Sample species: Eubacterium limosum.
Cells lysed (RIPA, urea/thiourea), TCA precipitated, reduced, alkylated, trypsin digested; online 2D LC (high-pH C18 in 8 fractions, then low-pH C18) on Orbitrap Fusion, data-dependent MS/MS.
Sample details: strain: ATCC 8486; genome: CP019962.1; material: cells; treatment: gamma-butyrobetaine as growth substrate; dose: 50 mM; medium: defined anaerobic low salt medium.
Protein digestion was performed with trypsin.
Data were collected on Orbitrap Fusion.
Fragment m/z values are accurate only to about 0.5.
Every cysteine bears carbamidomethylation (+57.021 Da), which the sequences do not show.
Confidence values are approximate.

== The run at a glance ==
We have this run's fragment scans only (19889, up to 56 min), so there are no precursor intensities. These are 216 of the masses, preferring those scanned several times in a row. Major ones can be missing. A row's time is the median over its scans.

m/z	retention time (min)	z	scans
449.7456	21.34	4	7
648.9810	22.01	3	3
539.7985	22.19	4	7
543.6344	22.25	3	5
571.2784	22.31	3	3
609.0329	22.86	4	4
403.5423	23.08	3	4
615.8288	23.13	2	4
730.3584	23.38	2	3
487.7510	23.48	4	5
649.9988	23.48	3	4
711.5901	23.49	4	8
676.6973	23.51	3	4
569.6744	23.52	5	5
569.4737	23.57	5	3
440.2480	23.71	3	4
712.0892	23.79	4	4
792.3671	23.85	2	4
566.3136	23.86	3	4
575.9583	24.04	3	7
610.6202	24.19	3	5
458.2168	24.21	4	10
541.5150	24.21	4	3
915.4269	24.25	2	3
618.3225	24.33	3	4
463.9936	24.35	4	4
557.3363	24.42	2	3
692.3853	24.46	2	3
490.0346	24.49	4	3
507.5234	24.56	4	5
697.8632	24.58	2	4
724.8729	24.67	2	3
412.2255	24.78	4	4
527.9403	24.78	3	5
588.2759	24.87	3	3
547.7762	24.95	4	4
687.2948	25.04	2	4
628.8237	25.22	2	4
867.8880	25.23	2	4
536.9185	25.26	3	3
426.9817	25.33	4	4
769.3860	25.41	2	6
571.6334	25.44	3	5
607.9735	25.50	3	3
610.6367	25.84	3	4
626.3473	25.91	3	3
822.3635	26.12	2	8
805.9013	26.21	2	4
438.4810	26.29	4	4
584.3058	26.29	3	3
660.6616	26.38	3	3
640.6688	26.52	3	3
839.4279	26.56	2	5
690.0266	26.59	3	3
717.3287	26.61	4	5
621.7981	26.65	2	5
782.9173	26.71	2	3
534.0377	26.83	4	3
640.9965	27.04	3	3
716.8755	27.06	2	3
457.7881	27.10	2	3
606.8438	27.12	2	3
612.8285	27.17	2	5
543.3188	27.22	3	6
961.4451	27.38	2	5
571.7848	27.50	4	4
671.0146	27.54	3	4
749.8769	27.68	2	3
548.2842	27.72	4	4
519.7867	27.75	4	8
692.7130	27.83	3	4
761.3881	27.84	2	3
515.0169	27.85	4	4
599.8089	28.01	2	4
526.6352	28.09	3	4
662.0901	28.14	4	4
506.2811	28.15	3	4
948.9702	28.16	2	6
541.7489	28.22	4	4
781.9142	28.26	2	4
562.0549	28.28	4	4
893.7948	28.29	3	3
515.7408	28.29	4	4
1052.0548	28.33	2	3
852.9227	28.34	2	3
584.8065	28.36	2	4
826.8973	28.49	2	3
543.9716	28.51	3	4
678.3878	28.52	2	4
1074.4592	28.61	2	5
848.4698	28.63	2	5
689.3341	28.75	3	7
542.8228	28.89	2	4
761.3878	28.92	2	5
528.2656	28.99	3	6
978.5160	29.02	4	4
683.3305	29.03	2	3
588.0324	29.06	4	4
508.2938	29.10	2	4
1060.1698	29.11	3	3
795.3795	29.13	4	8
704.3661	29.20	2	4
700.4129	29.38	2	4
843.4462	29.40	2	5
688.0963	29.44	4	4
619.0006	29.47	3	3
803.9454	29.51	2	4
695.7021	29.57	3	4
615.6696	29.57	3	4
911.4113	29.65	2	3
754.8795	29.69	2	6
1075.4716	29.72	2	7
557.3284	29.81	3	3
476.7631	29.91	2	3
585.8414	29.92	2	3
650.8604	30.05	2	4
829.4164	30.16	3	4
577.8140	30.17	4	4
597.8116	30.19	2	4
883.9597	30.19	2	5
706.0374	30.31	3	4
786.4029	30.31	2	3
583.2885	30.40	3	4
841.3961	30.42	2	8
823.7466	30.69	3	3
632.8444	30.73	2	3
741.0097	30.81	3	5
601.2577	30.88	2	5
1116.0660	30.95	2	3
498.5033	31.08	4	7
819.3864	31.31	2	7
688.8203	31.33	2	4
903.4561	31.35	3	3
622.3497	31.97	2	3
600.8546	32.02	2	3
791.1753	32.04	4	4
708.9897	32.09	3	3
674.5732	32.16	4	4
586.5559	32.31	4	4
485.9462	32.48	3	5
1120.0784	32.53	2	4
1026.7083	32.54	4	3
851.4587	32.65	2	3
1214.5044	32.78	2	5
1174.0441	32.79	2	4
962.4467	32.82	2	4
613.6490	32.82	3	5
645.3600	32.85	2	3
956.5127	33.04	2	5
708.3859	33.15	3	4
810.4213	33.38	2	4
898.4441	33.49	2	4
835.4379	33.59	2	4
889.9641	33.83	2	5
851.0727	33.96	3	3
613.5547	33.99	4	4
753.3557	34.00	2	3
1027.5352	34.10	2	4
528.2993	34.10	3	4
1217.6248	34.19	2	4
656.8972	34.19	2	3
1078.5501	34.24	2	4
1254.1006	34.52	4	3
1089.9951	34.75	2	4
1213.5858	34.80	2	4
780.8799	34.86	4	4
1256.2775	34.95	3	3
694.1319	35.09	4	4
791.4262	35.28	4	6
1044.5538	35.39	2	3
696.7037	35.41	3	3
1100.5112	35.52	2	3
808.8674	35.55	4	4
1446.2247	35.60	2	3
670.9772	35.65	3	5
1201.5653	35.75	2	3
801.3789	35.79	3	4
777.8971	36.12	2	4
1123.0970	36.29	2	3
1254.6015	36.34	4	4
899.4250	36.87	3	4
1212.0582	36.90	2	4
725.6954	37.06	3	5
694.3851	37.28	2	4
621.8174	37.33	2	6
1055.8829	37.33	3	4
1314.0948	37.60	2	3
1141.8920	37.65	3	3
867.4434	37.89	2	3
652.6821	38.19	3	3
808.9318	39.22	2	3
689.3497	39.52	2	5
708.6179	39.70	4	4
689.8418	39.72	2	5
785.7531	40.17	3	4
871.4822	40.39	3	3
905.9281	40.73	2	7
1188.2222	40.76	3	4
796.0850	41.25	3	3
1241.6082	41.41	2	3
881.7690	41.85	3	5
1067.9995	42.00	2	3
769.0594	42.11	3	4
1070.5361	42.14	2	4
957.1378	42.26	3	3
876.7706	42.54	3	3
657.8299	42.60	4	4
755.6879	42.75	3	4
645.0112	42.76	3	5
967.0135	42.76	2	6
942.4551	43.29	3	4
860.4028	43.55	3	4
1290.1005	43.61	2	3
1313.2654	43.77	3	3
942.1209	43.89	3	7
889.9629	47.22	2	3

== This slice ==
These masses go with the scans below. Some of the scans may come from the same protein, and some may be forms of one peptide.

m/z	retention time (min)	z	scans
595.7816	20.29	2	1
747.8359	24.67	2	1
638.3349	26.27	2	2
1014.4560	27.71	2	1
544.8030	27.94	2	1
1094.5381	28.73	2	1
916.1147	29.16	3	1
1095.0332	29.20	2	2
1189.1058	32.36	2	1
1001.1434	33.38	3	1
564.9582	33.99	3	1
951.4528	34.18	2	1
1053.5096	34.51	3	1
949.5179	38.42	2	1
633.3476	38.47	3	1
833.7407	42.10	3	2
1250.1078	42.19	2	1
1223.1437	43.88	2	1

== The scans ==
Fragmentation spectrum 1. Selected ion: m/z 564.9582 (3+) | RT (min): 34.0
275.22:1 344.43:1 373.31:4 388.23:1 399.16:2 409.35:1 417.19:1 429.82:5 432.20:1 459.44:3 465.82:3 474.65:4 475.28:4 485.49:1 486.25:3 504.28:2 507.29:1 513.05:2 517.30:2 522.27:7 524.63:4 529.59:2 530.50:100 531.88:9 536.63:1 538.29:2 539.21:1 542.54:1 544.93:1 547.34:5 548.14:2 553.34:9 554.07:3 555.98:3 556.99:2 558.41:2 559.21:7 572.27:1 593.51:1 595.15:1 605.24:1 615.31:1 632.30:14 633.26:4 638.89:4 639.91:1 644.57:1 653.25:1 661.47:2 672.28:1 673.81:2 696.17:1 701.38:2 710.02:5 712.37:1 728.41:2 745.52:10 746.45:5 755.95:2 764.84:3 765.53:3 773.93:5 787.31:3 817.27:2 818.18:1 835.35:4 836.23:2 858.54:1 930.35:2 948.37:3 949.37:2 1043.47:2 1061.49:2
Peak labels: y5 at 632.30, y6 at 745.52, y6 M+1 at 746.45, y7²⁺ at 429.82, b13²⁺ at 710.02, b14²⁺ at 773.93, y11²⁺ at 638.89, b8 at 835.35, y5 M+1 at 633.26, y6²⁺ at 373.31, b9 at 948.37, b8 M+1 at 836.23, y6-NH3 at 728.41, b10 at 1061.49, b9 M+1 at 949.37, b10-H2O at 1043.47
Proposed sequence: SDTLSTTELIDELQK (confidence 0.99)

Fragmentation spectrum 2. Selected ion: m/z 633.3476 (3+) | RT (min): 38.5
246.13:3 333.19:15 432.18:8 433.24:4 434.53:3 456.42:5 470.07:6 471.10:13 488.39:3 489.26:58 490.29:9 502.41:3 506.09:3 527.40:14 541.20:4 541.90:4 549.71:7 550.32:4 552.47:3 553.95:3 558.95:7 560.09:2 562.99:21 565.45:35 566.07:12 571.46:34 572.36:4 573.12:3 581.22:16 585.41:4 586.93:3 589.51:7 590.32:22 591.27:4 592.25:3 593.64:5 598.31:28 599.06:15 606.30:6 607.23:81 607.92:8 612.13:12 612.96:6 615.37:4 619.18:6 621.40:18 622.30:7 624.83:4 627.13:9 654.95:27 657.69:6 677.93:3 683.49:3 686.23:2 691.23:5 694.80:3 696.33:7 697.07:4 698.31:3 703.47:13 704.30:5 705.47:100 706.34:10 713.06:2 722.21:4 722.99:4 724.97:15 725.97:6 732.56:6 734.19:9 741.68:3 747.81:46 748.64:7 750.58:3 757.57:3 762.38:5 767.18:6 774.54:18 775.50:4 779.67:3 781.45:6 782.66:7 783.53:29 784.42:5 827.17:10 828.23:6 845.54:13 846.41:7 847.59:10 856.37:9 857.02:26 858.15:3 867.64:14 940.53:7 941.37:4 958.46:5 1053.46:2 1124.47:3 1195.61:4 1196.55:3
Peak labels: b14²⁺ at 705.47, y5 at 489.26, b16²⁺ at 783.53, b12²⁺ at 598.31, b13²⁺ at 654.95, y6 at 590.32, b11²⁺ at 562.99, y8 at 774.54, b15-H2O²⁺ at 724.97, y3 at 333.19, b18-H2O²⁺ at 867.64, b10²⁺ or y11-H2O²⁺ at 527.40, y7 at 703.47, y9 at 845.54, b17²⁺ at 827.17, y17-H2O²⁺ at 847.59, y17²⁺ at 856.37, y5 M+1 at 490.29, b15²⁺ at 734.19, b9 at 940.53, y9 M+1 at 846.41, y7 M+1 at 704.30, b9 M+1 at 941.37, y8 M+1 at 775.50, b12 at 1195.61, y6 M+1 at 591.27, b11 at 1124.47, y2 at 246.13, b12 M+1 at 1196.55, b10 at 1053.46
Proposed sequence: ADPTAEQNILAALTGVSVK (confidence 0.99)

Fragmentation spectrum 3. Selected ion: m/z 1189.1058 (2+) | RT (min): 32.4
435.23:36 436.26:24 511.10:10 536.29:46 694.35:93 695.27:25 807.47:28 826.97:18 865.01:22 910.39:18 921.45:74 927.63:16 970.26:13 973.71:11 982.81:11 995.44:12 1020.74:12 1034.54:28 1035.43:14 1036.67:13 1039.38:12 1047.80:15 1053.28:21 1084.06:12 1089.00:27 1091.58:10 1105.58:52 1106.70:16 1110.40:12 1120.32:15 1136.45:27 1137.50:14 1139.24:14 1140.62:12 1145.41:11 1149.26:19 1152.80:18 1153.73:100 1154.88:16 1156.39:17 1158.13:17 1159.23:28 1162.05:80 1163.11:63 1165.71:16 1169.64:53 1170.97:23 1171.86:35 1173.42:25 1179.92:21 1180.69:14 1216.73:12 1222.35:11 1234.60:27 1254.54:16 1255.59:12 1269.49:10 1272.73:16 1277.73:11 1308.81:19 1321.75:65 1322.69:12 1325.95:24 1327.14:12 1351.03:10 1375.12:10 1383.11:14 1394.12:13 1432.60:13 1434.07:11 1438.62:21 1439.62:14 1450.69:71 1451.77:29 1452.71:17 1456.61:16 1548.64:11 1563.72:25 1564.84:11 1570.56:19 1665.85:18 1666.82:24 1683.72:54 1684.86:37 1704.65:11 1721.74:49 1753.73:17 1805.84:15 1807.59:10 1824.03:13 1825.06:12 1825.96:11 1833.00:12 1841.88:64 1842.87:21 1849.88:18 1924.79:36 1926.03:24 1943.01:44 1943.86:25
Peak labels: y6 at 694.35, y8 at 921.45, y13 at 1450.69, y12 at 1321.75, b19 at 1841.88, b17 at 1683.72, y10 at 1105.58, y16 at 1721.74, y4 at 536.29, b20 at 1943.01, b17 M+1 at 1684.86, y3 at 435.23, y13 M+1 at 1451.77, y9 at 1034.54, y7 at 807.47, y11 at 1234.60, y21²⁺ at 1089.00, y14 at 1563.72, b20 M+1 at 1943.86, b17-NH3 at 1666.82, b15-H2O at 1438.62, b19 M+1 at 1842.87, y17 at 1849.88, b10-NH3 at 910.39, b17-H2O at 1665.85, b15 at 1456.61, b13 at 1272.73, b13-H2O at 1254.54, y10 M+1 at 1106.70, b15-H2O M+1 at 1439.62, y9 M+1 at 1035.43, y12 M+1 at 1322.69, y14 M+1 at 1564.84
Proposed sequence: VTAAANQGTIESEALNLSATPYR (confidence 0.99)

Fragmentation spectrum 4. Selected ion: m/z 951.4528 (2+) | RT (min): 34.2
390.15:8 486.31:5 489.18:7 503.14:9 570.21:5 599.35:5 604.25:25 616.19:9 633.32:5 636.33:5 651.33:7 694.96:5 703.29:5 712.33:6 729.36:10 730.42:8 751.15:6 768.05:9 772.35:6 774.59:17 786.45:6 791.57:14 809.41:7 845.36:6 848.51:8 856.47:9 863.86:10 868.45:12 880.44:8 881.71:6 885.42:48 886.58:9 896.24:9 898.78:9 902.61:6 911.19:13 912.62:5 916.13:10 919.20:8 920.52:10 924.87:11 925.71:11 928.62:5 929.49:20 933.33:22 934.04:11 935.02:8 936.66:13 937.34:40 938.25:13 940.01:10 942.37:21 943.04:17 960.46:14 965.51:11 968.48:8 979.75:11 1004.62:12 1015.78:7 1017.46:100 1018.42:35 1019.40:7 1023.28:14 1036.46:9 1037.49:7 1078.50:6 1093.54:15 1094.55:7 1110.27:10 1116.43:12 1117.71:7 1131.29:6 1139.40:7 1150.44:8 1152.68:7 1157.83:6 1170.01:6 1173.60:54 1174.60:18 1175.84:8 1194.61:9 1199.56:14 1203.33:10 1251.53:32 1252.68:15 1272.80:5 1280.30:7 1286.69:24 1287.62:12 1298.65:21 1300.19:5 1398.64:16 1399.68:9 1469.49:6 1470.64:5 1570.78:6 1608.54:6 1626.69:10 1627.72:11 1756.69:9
Peak labels: y8 at 937.34, y12 at 1251.53, parent-H2O²⁺ at 942.37, y13 at 1398.64, y12 M+1 at 1252.68, y10 at 1093.54, y8 M+1 at 938.25, b16 M+1 at 1627.72, b10 at 965.51, b16 at 1626.69, y13 M+1 at 1399.68, y9 at 1036.46, y11 at 1194.61, b9-H2O at 848.51, y7 at 880.44, y9 M+1 at 1037.49, b6 at 651.33, b8 at 809.41, y10 M+1 at 1094.55, y4 at 489.18, y15 at 1570.78, y6 at 751.15, b6-H2O at 633.32, b5-H2O at 486.31, y5 at 636.33
Proposed sequence: SMITAFGTGVGEDFNVEK (confidence 0.98)

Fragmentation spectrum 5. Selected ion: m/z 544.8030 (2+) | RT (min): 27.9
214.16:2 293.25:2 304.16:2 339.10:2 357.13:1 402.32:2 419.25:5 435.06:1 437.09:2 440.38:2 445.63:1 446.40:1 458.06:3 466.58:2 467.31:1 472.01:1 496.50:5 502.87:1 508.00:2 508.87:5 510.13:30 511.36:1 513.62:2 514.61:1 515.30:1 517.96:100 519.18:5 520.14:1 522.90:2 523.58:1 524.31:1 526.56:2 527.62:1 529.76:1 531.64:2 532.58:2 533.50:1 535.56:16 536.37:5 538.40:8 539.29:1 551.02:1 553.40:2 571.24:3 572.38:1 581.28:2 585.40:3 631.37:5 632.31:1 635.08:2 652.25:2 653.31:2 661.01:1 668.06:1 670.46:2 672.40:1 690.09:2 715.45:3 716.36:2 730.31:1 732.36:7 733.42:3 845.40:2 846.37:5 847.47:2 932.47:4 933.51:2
Peak labels: y4 at 517.96, parent-H2O²⁺ at 535.56, y6 at 732.36, y5 at 631.37, y3 at 419.25, y8 at 932.47, b6 at 571.24, y6-NH3 at 715.45, y6 M+1 at 733.42, b4-H2O at 339.10, y7 at 845.40, b6-H2O at 553.40, y8 M+1 at 933.51, b6 M+1 at 572.38, y5 M+1 at 632.31
Proposed sequence: GVSITLVDER (confidence 0.99)

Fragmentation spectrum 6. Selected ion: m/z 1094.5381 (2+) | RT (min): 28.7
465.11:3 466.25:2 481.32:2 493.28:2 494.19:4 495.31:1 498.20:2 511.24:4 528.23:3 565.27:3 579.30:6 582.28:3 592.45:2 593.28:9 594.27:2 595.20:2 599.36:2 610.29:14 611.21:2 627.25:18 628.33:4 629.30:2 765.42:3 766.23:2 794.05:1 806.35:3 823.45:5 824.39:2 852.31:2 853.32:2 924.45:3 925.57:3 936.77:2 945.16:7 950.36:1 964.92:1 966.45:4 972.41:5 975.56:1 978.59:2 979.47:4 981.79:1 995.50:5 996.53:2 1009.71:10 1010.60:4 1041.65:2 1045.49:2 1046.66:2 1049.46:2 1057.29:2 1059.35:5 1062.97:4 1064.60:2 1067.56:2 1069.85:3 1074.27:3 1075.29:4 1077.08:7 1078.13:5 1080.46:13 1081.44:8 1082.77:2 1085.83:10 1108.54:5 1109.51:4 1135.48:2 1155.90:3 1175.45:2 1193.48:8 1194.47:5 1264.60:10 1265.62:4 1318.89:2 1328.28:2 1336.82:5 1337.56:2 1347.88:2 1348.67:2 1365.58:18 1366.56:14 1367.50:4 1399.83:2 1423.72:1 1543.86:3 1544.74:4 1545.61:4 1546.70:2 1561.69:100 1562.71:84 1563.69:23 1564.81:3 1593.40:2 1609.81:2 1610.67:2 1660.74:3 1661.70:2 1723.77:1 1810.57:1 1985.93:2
Peak labels: y16 at 1561.69, y16 M+1 at 1562.71, y14 at 1365.58, b6 at 627.25, y14 M+1 at 1366.56, b6-NH3 at 610.29, y11 at 1080.46, parent-H2O²⁺ at 1085.83, y13 at 1264.60, y20²⁺ at 1009.71, y12 at 1193.48, y11 M+1 at 1081.44, y19²⁺ at 945.16, y7 at 579.30, b10 at 995.50, b11 at 1108.54, y12 M+1 at 1194.47, b8 at 823.45, y13 M+1 at 1265.62, b6 M+1 at 628.33, b5-NH3 at 511.24, y16-NH3 at 1544.74, y10 at 966.45, y16-NH3 M+1 at 1545.61, b11 M+1 at 1109.51, y8 at 765.42, b5 at 528.23, y16-H2O at 1543.86, y17 at 1660.74, b8-NH3 at 806.35, b9 at 924.45, y5 at 465.11, y17 M+1 at 1661.70, b6-NH3 M+1 at 611.21, b8 M+1 at 824.39, y14-NH3 at 1348.67, y8 M+1 at 766.23, b10 M+1 at 996.53, b15 M+1 at 1610.67, b15 at 1609.81, b14 at 1423.72
Proposed sequence: AVENNVPVTAINNSWGGSSSGK (confidence 0.99)

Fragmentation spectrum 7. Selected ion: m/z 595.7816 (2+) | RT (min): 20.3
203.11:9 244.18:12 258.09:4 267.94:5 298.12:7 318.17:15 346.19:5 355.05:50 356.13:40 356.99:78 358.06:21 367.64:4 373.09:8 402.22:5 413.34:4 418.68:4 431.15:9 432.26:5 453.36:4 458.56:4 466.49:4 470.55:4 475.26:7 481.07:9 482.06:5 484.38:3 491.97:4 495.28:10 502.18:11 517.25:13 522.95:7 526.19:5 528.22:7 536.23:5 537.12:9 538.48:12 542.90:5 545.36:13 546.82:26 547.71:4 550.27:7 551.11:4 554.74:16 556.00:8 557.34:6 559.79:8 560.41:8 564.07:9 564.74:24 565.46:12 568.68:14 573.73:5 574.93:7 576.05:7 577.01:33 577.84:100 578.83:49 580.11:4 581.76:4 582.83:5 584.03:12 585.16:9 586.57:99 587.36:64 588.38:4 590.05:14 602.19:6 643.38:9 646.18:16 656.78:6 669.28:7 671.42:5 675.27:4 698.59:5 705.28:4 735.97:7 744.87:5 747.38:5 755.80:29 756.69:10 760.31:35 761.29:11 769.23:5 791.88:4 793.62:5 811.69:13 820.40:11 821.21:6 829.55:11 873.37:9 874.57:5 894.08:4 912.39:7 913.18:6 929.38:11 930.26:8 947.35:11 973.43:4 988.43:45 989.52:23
Peak labels: parent-H2O²⁺ at 586.57, y9 at 988.43, y7 at 760.31, y9 M+1 at 989.52, y6 at 646.18, b3 at 318.17, y10²⁺ or b5 at 545.36, y5 at 517.25, y2 at 244.18, b9 at 947.35, y7 M+1 at 761.29, b9-H2O at 929.38, b4 at 431.15, b2 at 203.11, y8 at 873.37, b5-NH3 at 528.22, y4 at 402.22, y8 M+1 at 874.57
Proposed sequence: TTDLNEDGTPK (confidence 0.99)

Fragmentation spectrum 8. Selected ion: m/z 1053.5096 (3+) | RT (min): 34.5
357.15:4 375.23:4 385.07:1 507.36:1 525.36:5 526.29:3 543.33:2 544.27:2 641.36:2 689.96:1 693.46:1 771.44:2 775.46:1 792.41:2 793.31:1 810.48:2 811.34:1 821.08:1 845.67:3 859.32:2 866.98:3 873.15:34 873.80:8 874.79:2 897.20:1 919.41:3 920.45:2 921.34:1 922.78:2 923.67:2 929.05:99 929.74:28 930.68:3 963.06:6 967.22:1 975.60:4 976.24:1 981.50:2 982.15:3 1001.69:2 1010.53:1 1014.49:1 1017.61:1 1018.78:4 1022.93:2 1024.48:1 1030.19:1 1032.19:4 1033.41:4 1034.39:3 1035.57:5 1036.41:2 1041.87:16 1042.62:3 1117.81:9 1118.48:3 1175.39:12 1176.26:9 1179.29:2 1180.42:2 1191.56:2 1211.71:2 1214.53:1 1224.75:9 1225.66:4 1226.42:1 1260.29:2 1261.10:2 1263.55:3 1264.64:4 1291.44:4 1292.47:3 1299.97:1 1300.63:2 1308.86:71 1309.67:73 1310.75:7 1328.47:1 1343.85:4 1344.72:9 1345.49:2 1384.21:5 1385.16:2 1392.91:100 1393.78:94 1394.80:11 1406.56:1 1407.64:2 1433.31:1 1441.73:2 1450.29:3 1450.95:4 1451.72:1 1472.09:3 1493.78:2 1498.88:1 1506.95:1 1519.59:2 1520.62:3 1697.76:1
Peak labels: y27²⁺ or b28²⁺ at 1392.91, y27³⁺ at 929.05, y25²⁺ at 1308.86, y25³⁺ at 873.15, y22²⁺ at 1175.39, y23²⁺ at 1224.75, y21²⁺ at 1117.81, b6-H2O at 525.36, y11 at 1291.44, b29²⁺ at 1450.29, y7 at 919.41, y11 M+1 at 1292.47, y15²⁺ at 845.67, b9 at 810.48, y7 M+1 at 920.45, b9 M+1 at 811.34
Proposed sequence: TDGTPAPAVDTSGTVVAVLDTGVDYDHEDLK (confidence 0.99)

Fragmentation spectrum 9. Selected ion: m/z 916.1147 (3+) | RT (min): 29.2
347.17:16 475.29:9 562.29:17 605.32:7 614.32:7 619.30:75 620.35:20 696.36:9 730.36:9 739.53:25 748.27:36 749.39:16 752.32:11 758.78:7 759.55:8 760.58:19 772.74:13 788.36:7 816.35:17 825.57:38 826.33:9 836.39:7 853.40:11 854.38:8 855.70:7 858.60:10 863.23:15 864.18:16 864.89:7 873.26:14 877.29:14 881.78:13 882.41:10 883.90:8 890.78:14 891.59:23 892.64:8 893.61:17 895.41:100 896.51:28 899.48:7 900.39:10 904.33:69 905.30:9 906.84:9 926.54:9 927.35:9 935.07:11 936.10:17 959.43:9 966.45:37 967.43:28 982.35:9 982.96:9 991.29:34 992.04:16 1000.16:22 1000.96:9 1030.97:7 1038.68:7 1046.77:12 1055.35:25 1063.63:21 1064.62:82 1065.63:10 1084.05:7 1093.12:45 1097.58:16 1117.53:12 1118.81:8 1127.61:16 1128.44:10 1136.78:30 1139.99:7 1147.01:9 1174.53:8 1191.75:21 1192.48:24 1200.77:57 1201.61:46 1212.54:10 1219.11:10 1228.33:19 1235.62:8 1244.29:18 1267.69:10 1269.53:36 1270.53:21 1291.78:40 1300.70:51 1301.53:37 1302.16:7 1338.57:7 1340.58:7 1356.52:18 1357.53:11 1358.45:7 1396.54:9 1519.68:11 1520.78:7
Peak labels: y8 at 895.41, b20²⁺ at 1064.62, y6 at 619.30, b23²⁺ at 1200.77, b25²⁺ at 1300.70, b21²⁺ at 1093.12, b25-H2O²⁺ at 1291.78, b16²⁺ at 825.57, y9 at 966.45, y7 at 748.27, y12 at 1269.53, b22²⁺ at 1136.78, y8 M+1 at 896.51, y9 M+1 at 967.43, b14²⁺ at 739.53, b19²⁺ at 1000.16, y12 M+1 at 1270.53, y6 M+1 at 620.35, y14²⁺ at 760.58, y13 at 1356.52, b24²⁺ at 1244.29, y5 at 562.29, b16-H2O²⁺ at 816.35, b22-H2O²⁺ at 1127.61, y10 or y21²⁺ at 1097.58, y7 M+1 at 749.39, y3 at 347.17, y14 at 1519.68, y13 M+1 at 1357.53, b8 at 853.40, y11 at 1212.54, b13²⁺ at 696.36, b18²⁺ at 926.54, y4 at 475.29, y7-H2O or b14-H2O²⁺ at 730.36, b12²⁺ at 614.32, b21-H2O²⁺ at 1084.05, y13-H2O at 1338.57, b8-NH3 at 836.39, b15-H2O²⁺ at 758.78, y14 M+1 at 1520.78
Proposed sequence: ITLKPNEGTTTAYSGDMAFEGSQSLK (confidence 0.99)

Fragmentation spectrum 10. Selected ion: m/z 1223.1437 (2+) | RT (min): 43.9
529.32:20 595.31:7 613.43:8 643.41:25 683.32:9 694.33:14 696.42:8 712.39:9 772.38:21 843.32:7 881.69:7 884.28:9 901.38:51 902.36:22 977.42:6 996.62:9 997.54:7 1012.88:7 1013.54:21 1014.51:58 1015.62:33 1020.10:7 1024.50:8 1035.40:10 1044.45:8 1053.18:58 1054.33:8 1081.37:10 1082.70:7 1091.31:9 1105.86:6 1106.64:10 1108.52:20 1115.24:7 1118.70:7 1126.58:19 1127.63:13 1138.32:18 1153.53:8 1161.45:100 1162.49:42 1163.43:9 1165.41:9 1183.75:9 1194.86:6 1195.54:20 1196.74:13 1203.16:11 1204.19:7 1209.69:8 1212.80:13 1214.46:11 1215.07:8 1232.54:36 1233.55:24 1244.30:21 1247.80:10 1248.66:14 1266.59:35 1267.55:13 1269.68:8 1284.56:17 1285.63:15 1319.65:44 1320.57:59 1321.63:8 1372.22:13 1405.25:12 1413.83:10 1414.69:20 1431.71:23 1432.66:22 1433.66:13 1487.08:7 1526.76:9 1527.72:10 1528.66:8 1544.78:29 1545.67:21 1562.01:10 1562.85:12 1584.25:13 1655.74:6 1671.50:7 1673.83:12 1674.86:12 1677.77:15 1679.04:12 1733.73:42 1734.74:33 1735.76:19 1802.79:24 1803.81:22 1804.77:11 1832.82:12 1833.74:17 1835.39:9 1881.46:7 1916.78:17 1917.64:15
Peak labels: y10 at 1161.45, y9 at 1014.51, y8 at 901.38, y12 at 1319.65, y10 M+1 at 1162.49, y16 at 1733.73, y11 at 1232.54, b13-H2O at 1266.59, y16 M+1 at 1734.74, y9 M+1 at 1015.62, b15 at 1544.78, y6 at 643.41, b17 at 1802.79, y11 M+1 at 1233.55, b14 at 1431.71, y8 M+1 at 902.36, b17 M+1 at 1803.81, b15 M+1 at 1545.67, b10 at 1013.54, y7 at 772.38, b12-H2O at 1195.54, y5 at 529.32, b11-H2O at 1108.52, b11 at 1126.58, y21²⁺ at 1138.32, b13 at 1284.56, b18 at 1916.78, b13 M+1 at 1285.63, b18 M+1 at 1917.64, b7-H2O at 694.33, b13-H2O M+1 at 1267.55, b11 M+1 at 1127.63, b16 at 1673.83, b16 M+1 at 1674.86, y17 at 1832.82, y14 M+1 at 1562.85, y14 at 1562.01, b14-H2O at 1413.83, b15-H2O at 1526.76, b7 at 712.39, b9 or y8-NH3 at 884.28, b6 at 613.43, b6-H2O at 595.31, b16-H2O at 1655.74, y22²⁺ at 1194.86
Proposed sequence: GIVETIVGDELSAFLEENPTIAK (confidence 0.99)

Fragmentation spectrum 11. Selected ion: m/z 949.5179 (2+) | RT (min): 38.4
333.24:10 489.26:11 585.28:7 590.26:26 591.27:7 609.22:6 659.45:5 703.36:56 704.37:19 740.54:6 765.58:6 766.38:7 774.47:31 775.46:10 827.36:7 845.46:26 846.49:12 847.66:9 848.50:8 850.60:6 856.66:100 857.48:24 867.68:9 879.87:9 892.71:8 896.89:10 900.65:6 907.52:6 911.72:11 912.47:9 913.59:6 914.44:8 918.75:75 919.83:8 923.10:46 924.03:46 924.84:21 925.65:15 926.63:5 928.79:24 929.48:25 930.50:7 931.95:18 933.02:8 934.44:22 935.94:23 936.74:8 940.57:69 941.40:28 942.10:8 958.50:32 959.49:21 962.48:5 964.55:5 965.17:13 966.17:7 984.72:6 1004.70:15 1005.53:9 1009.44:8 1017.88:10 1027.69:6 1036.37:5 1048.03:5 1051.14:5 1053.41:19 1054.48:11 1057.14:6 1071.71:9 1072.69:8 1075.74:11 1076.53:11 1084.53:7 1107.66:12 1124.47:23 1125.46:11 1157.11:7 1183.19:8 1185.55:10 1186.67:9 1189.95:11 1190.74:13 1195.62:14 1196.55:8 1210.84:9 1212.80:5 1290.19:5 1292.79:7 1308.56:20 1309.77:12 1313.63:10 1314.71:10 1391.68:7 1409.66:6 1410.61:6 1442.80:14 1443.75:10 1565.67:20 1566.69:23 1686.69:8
The same neutral mass as scan 2, at another charge and at about the same time. Shared peaks include scan 2's b12, y3, y5, y6, y7, y8, y9 and y17²⁺.
Peak labels: y17²⁺ at 856.66, parent-H2O²⁺ at 940.57, y7 at 703.36, y10 at 958.50, y8 at 774.47, y9 at 845.46, y6 at 590.26, b16 M+1 at 1566.69, b11 at 1124.47, y10 M+1 at 959.49, b16 at 1565.67, b13 at 1308.56, y7 M+1 at 704.37, b10 at 1053.41, y14 at 1442.80, b12 at 1195.62, y9 M+1 at 846.49, b10 M+1 at 1054.48, y5 at 489.26, b11 M+1 at 1125.46, y13 at 1313.63, y13 M+1 at 1314.71, y12 at 1185.55, y3 at 333.24, y8 M+1 at 775.46, y14 M+1 at 1443.75, y11 at 1071.71, y12 M+1 at 1186.67, b12 M+1 at 1196.55, y6 M+1 at 591.27, b14-H2O at 1391.68, b6 at 585.28, b14 at 1409.66, b14 M+1 at 1410.61, b10-NH3 at 1036.37
Proposed sequence: ADPTAEQNILAALTGVSVK (confidence 0.99)

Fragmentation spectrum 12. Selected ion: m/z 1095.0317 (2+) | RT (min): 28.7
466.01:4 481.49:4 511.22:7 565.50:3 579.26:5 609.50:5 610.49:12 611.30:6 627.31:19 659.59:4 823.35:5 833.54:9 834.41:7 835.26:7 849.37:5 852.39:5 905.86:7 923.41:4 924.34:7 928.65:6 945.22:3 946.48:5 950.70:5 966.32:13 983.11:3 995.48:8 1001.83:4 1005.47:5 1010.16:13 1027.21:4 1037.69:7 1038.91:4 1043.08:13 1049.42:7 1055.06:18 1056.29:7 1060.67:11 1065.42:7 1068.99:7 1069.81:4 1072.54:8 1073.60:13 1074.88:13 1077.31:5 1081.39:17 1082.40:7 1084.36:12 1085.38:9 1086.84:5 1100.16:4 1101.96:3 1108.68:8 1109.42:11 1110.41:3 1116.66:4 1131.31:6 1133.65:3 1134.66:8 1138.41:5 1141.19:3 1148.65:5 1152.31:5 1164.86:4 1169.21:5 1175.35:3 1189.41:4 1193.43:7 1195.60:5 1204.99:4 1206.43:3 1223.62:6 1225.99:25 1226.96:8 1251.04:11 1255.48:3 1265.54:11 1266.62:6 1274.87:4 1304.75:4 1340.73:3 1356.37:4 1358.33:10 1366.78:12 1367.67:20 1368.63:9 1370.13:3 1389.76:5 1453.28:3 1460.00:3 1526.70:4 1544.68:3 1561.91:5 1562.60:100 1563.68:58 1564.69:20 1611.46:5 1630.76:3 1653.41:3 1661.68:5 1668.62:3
Compared with scan 6, the neutral mass is about 0.99 Da heavier. Recurring here: that scan's b6, b8, b9, b10, b11, y7, y10 and y20²⁺.
Peak labels: y16 at 1562.60, y16 M+1 at 1563.68, b6 at 627.31, y11 at 1081.39, y10 at 966.32, y20²⁺ at 1010.16, y14 at 1366.78, b6-NH3 at 610.49, y13 at 1265.54, b11 at 1108.68, b10 at 995.48, b5-NH3 at 511.22, b9 at 924.34, y11 M+1 at 1082.40, y13 M+1 at 1266.62, b12 at 1223.62, b6-NH3 M+1 at 611.30, y9 at 852.39, b8 at 823.35, y17 at 1661.68, y7 at 579.26, y16-H2O at 1544.68
Proposed sequence: AVENNVPVTAIN(deam)NSWGGSSSGK (confidence 0.98)

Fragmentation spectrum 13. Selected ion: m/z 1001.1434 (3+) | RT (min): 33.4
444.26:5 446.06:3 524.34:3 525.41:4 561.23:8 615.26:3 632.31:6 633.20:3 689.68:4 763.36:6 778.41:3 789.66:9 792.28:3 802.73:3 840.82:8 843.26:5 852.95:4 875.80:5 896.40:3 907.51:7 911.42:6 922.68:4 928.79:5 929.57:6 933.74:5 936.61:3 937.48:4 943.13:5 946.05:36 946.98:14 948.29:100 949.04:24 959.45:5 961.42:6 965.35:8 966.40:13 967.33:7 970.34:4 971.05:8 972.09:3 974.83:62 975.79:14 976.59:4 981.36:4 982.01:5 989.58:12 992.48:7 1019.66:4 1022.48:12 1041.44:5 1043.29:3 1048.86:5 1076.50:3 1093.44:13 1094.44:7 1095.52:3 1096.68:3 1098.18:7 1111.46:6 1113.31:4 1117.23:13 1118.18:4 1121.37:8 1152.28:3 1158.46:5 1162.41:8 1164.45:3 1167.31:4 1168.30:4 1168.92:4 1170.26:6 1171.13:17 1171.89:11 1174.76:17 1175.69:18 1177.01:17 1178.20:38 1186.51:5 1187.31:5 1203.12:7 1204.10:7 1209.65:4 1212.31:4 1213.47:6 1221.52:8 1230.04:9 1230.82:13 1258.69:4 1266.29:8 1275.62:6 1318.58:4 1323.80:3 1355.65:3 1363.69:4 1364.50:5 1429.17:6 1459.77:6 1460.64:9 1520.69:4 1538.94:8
Peak labels: y20-H2O²⁺ at 948.29, b20-H2O²⁺ at 946.05, b25-H2O²⁺ or b12 at 1177.01, y11 at 1093.44, y10 at 1022.48, b8 at 789.66, b17²⁺ at 840.82, y11 M+1 at 1094.44, y9 at 907.51, b6 at 525.41
Proposed sequence: VSPAVAYTADNSVYVAAGTAADGSMADGLEK (confidence 0.99)

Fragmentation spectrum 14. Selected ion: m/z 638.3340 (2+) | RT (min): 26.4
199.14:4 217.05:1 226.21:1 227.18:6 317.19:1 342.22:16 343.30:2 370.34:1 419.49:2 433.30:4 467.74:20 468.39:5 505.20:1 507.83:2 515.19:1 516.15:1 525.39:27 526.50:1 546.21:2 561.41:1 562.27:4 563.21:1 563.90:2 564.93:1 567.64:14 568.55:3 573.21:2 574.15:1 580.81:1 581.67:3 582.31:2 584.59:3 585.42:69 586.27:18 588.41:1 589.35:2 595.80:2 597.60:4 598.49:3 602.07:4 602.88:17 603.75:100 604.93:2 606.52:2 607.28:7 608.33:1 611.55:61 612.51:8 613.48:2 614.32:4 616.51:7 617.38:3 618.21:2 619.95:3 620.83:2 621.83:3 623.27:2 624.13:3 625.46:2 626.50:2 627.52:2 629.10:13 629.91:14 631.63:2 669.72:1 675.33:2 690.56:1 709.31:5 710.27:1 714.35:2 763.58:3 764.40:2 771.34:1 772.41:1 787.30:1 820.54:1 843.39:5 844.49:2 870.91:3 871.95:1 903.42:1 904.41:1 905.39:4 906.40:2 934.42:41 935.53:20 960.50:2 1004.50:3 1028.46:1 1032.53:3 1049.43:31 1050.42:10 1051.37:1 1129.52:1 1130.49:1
Peak labels: y8 at 934.42, y9 at 1049.43, y9²⁺ at 525.39, y8 M+1 at 935.53, y8²⁺ at 467.74, b3 at 342.22, parent-H2O²⁺ at 629.10, y9 M+1 at 1050.42, b2 at 227.18, y6 at 709.31, b7 at 843.39, y4 at 433.30, y5 at 562.27, a2 at 199.14, y9-NH3 at 1032.53, b7 M+1 at 844.49, y5 M+1 at 563.21, y6 M+1 at 710.27
Proposed sequence: LLDPQFEGQTK (confidence 0.99)

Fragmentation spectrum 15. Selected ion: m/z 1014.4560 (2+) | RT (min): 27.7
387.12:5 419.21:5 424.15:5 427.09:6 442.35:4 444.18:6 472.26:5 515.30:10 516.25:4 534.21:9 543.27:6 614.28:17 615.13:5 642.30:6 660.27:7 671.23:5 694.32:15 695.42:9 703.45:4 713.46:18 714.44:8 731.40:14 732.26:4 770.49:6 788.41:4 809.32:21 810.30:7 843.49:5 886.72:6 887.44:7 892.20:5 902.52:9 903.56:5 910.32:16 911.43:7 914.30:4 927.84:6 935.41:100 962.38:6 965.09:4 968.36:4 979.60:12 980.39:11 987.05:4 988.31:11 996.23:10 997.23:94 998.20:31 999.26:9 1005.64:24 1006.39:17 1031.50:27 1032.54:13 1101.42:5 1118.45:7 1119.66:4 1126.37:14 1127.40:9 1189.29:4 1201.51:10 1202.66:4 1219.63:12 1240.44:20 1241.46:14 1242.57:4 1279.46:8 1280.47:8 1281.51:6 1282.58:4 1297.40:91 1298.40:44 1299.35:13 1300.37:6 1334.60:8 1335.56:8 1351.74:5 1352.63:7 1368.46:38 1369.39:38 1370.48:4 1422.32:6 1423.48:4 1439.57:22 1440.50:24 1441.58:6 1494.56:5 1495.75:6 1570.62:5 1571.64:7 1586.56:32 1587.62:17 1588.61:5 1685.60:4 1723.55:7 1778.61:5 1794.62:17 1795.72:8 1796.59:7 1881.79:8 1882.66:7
Peak labels: y9 at 997.23, y12 at 1297.40, y12 M+1 at 1298.40, y13 at 1368.46, y13 M+1 at 1369.39, y15 at 1586.56, y9 M+1 at 998.20, b11 at 1031.50, y14 M+1 at 1440.50, parent-H2O²⁺ at 1005.64, y14 at 1439.57, y7 at 809.32, y11 at 1240.44, b8-H2O at 713.46, y15 M+1 at 1587.62, b18 at 1794.62, y8 at 910.32, y6 at 694.32, y11 M+1 at 1241.46, y10 at 1126.37, b8 at 731.40, b11 M+1 at 1032.54, b13 at 1219.63, b13-H2O at 1201.51, b10 at 902.52, y5 at 534.21, y10 M+1 at 1127.40, y12-H2O at 1279.46, b14 M+1 at 1335.56, b14 at 1334.60, b19 at 1881.79, b8-H2O M+1 at 714.44, b18 M+1 at 1795.72, b7 at 660.27, b17 at 1723.55, b12 at 1118.45, y7 M+1 at 810.30, y8 M+1 at 911.43, b19 M+1 at 1882.66, b7-H2O at 642.30, b9-H2O at 770.49, b10 M+1 at 903.56, b12-NH3 at 1101.42, y16²⁺ at 843.49, y4 at 419.21, b5-H2O at 424.15, b15 at 1494.56, b8 M+1 at 732.26, a8 at 703.45, b9 at 788.41, y16 at 1685.60, b5 at 442.35
Proposed sequence: GVVSVFAAGNESTDCDNASK (confidence 0.99)

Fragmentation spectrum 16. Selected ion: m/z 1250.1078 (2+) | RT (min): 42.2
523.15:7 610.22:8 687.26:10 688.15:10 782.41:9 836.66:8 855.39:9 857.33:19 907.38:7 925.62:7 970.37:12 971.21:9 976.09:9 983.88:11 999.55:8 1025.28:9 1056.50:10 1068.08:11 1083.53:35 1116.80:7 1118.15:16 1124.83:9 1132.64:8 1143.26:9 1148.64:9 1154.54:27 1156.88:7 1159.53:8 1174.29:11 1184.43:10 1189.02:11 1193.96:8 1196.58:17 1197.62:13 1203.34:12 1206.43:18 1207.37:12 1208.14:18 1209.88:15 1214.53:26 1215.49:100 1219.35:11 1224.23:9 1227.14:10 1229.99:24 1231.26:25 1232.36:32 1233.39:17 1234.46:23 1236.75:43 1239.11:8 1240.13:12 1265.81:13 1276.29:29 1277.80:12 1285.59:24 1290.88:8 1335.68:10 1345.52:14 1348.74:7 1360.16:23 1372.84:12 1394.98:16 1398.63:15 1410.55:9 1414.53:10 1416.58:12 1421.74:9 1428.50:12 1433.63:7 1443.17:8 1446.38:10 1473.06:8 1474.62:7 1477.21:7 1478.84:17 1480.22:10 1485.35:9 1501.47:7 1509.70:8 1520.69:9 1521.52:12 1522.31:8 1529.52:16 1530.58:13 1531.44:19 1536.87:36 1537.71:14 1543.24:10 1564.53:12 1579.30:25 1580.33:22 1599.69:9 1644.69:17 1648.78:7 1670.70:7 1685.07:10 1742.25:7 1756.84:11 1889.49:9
Peak labels: y10 at 1083.53, y11 at 1154.54, b13 at 1214.53, y12 at 1285.59, b13-H2O at 1196.58, b17 at 1644.69, y13 at 1398.63, b14 at 1345.52, b13-H2O M+1 at 1197.62, y9 at 970.37, b15 at 1416.58, y17 at 1756.84, y8 at 855.39, b9-H2O at 782.41, y9 M+1 at 971.21, y5 at 610.22
Proposed sequence: SAESALLAGAETLMALDSSANAYSR (confidence 0.90)

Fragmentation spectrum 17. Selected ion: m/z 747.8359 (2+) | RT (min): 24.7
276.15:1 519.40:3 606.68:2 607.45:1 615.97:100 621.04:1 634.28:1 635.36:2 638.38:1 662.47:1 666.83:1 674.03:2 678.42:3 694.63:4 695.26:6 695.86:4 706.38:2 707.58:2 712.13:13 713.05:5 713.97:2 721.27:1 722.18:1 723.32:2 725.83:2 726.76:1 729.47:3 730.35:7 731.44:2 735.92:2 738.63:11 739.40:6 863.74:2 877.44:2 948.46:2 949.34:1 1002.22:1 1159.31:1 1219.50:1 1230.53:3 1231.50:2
Peak labels: y11²⁺ at 615.97, parent-H2O²⁺ at 738.63, b7-H2O at 729.47, y11 at 1230.53, y11 M+1 at 1231.50
Proposed sequence: YTPGQAENN(deam)GWTR (confidence 0.95)

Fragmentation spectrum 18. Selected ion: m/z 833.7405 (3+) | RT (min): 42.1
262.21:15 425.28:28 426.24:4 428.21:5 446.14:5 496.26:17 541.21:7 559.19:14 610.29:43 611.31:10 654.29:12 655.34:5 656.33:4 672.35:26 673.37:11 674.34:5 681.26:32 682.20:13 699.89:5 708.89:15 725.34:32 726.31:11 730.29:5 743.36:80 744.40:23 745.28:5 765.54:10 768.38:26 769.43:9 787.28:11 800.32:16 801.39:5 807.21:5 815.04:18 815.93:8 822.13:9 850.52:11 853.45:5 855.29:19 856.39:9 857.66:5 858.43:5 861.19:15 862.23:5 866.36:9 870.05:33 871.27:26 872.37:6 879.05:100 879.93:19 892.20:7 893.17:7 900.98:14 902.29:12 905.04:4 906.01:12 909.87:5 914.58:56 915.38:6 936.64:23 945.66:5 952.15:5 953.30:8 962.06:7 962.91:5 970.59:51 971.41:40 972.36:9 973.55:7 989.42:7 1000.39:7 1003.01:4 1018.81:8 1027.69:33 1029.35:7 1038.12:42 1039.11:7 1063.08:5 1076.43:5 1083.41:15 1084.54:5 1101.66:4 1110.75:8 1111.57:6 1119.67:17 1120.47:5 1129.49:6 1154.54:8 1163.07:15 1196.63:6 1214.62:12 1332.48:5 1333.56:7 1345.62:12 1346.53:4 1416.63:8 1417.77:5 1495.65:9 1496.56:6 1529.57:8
Same neutral mass as scan 16, at another charge and at about the same time. Shared peaks include that scan's b13, b14, b15, y5, y8, y9, y10 and y11.
Peak labels: y17²⁺ at 879.05, b8 at 743.36, y18²⁺ at 914.58, y9 at 970.59, y5 at 610.29, b22²⁺ at 1038.12, y9 M+1 at 971.41, y17-H2O²⁺ at 870.05, y20²⁺ at 1027.69, y6 at 681.26, b8-H2O at 725.34, y3 at 425.28, y7 at 768.38, b7 at 672.35, b20-H2O²⁺ at 936.64, b8 M+1 at 744.40, y8 at 855.29, y15²⁺ at 815.04, y4 at 496.26, b23²⁺ at 1119.67, b9 at 800.32, y10 at 1083.41, b24²⁺ at 1163.07, b15²⁺ at 708.89, y2 at 262.21, b19-H2O²⁺ at 900.98, b6 at 559.19, y6 M+1 at 682.20, b14 at 1345.62, b7-H2O at 654.29, b13 at 1214.62, b8-H2O M+1 at 726.31, y16²⁺ at 850.52, y5 M+1 at 611.31, b16²⁺ at 765.54, b18²⁺ at 866.36, y8 M+1 at 856.39, y7 M+1 at 769.43, y9-NH3 at 953.30, b23-H2O²⁺ at 1110.75, y11 at 1154.54, b15 at 1416.63, b11 at 1000.39, b6-H2O at 541.21, b13-H2O at 1196.63, b10-H2O at 853.45, b9 M+1 at 801.39, b20²⁺ at 945.66, y10 M+1 at 1084.54, b15 M+1 at 1417.77, b5 at 446.14, y21²⁺ at 1063.08, b7-H2O M+1 at 655.34, y3 M+1 at 426.24, b12 at 1101.66, b14 M+1 at 1346.53
Proposed sequence: SAESALLAGAETLMALDSSANAYSR (confidence 0.99)

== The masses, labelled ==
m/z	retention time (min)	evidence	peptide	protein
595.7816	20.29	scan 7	TTDLNEDGTPK	Uncharacterized protein (A0AAC9W447)
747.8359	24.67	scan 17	YTPGQAENN(deam)GWTR	Uncharacterized protein (A0AAC9W447)
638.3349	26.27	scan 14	LLDPQFEGQTK	gyrB
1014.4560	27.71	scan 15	GVVSVFAAGNESTDCDNASK	Uncharacterized protein (A0AAC9W447)
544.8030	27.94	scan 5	GVSITLVDER	gyrB
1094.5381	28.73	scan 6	AVENNVPVTAINNSWGGSSSGK	Uncharacterized protein (A0AAC9W447)
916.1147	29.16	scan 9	ITLKPNEGTTTAYSGDMAFEGSQSLK	Uncharacterized protein (A0AAC9W447)
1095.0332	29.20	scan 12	AVENNVPVTAIN(deam)NSWGGSSSGK	Uncharacterized protein (A0AAC9W447)
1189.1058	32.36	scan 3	VTAAANQGTIESEALNLSATPYR	Uncharacterized protein (A0AAC9W447)
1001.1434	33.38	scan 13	VSPAVAYTADNSVYVAAGTAADGSMADGLEK	Uncharacterized protein (A0AAC9W447)
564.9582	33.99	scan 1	SDTLSTTELIDELQK	Uncharacterized protein (A0AAC9W447)
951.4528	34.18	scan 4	SMITAFGTGVGEDFNVEK	gyrB
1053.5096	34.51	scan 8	TDGTPAPAVDTSGTVVAVLDTGVDYDHEDLK	Uncharacterized protein (A0AAC9W447)
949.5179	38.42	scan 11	ADPTAEQNILAALTGVSVK	Uncharacterized protein (A0AAC9W447)
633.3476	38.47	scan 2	ADPTAEQNILAALTGVSVK	Uncharacterized protein (A0AAC9W447)
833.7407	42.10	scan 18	SAESALLAGAETLMALDSSANAYSR	Uncharacterized protein (A0AAC9W447)
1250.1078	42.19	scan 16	SAESALLAGAETLMALDSSANAYSR	Uncharacterized protein (A0AAC9W447)
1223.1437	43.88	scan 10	GIVETIVGDELSAFLEENPTIAK	gyrB

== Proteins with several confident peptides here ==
- Scans 1, 2, 3, 6, 7, 8, 9, 11, 12, 13, 15, 16, 17 and 18: 11 peptides of Uncharacterized protein (B2M23_13860, A0AAC9W447). These scans cover residues 57-81, 94-108, 155-185, 282-303, 316-335, 410-458, 466-495, 750-762 and 868-898 of its 1073 residues.
- Scans 4, 5, 10 and 14: 4 peptides of DNA gyrase subunit B (gyrB, A0AAC9QRW3). These scans cover residues 205-214, 334-344, 354-376 and 476-493 of its 640 residues.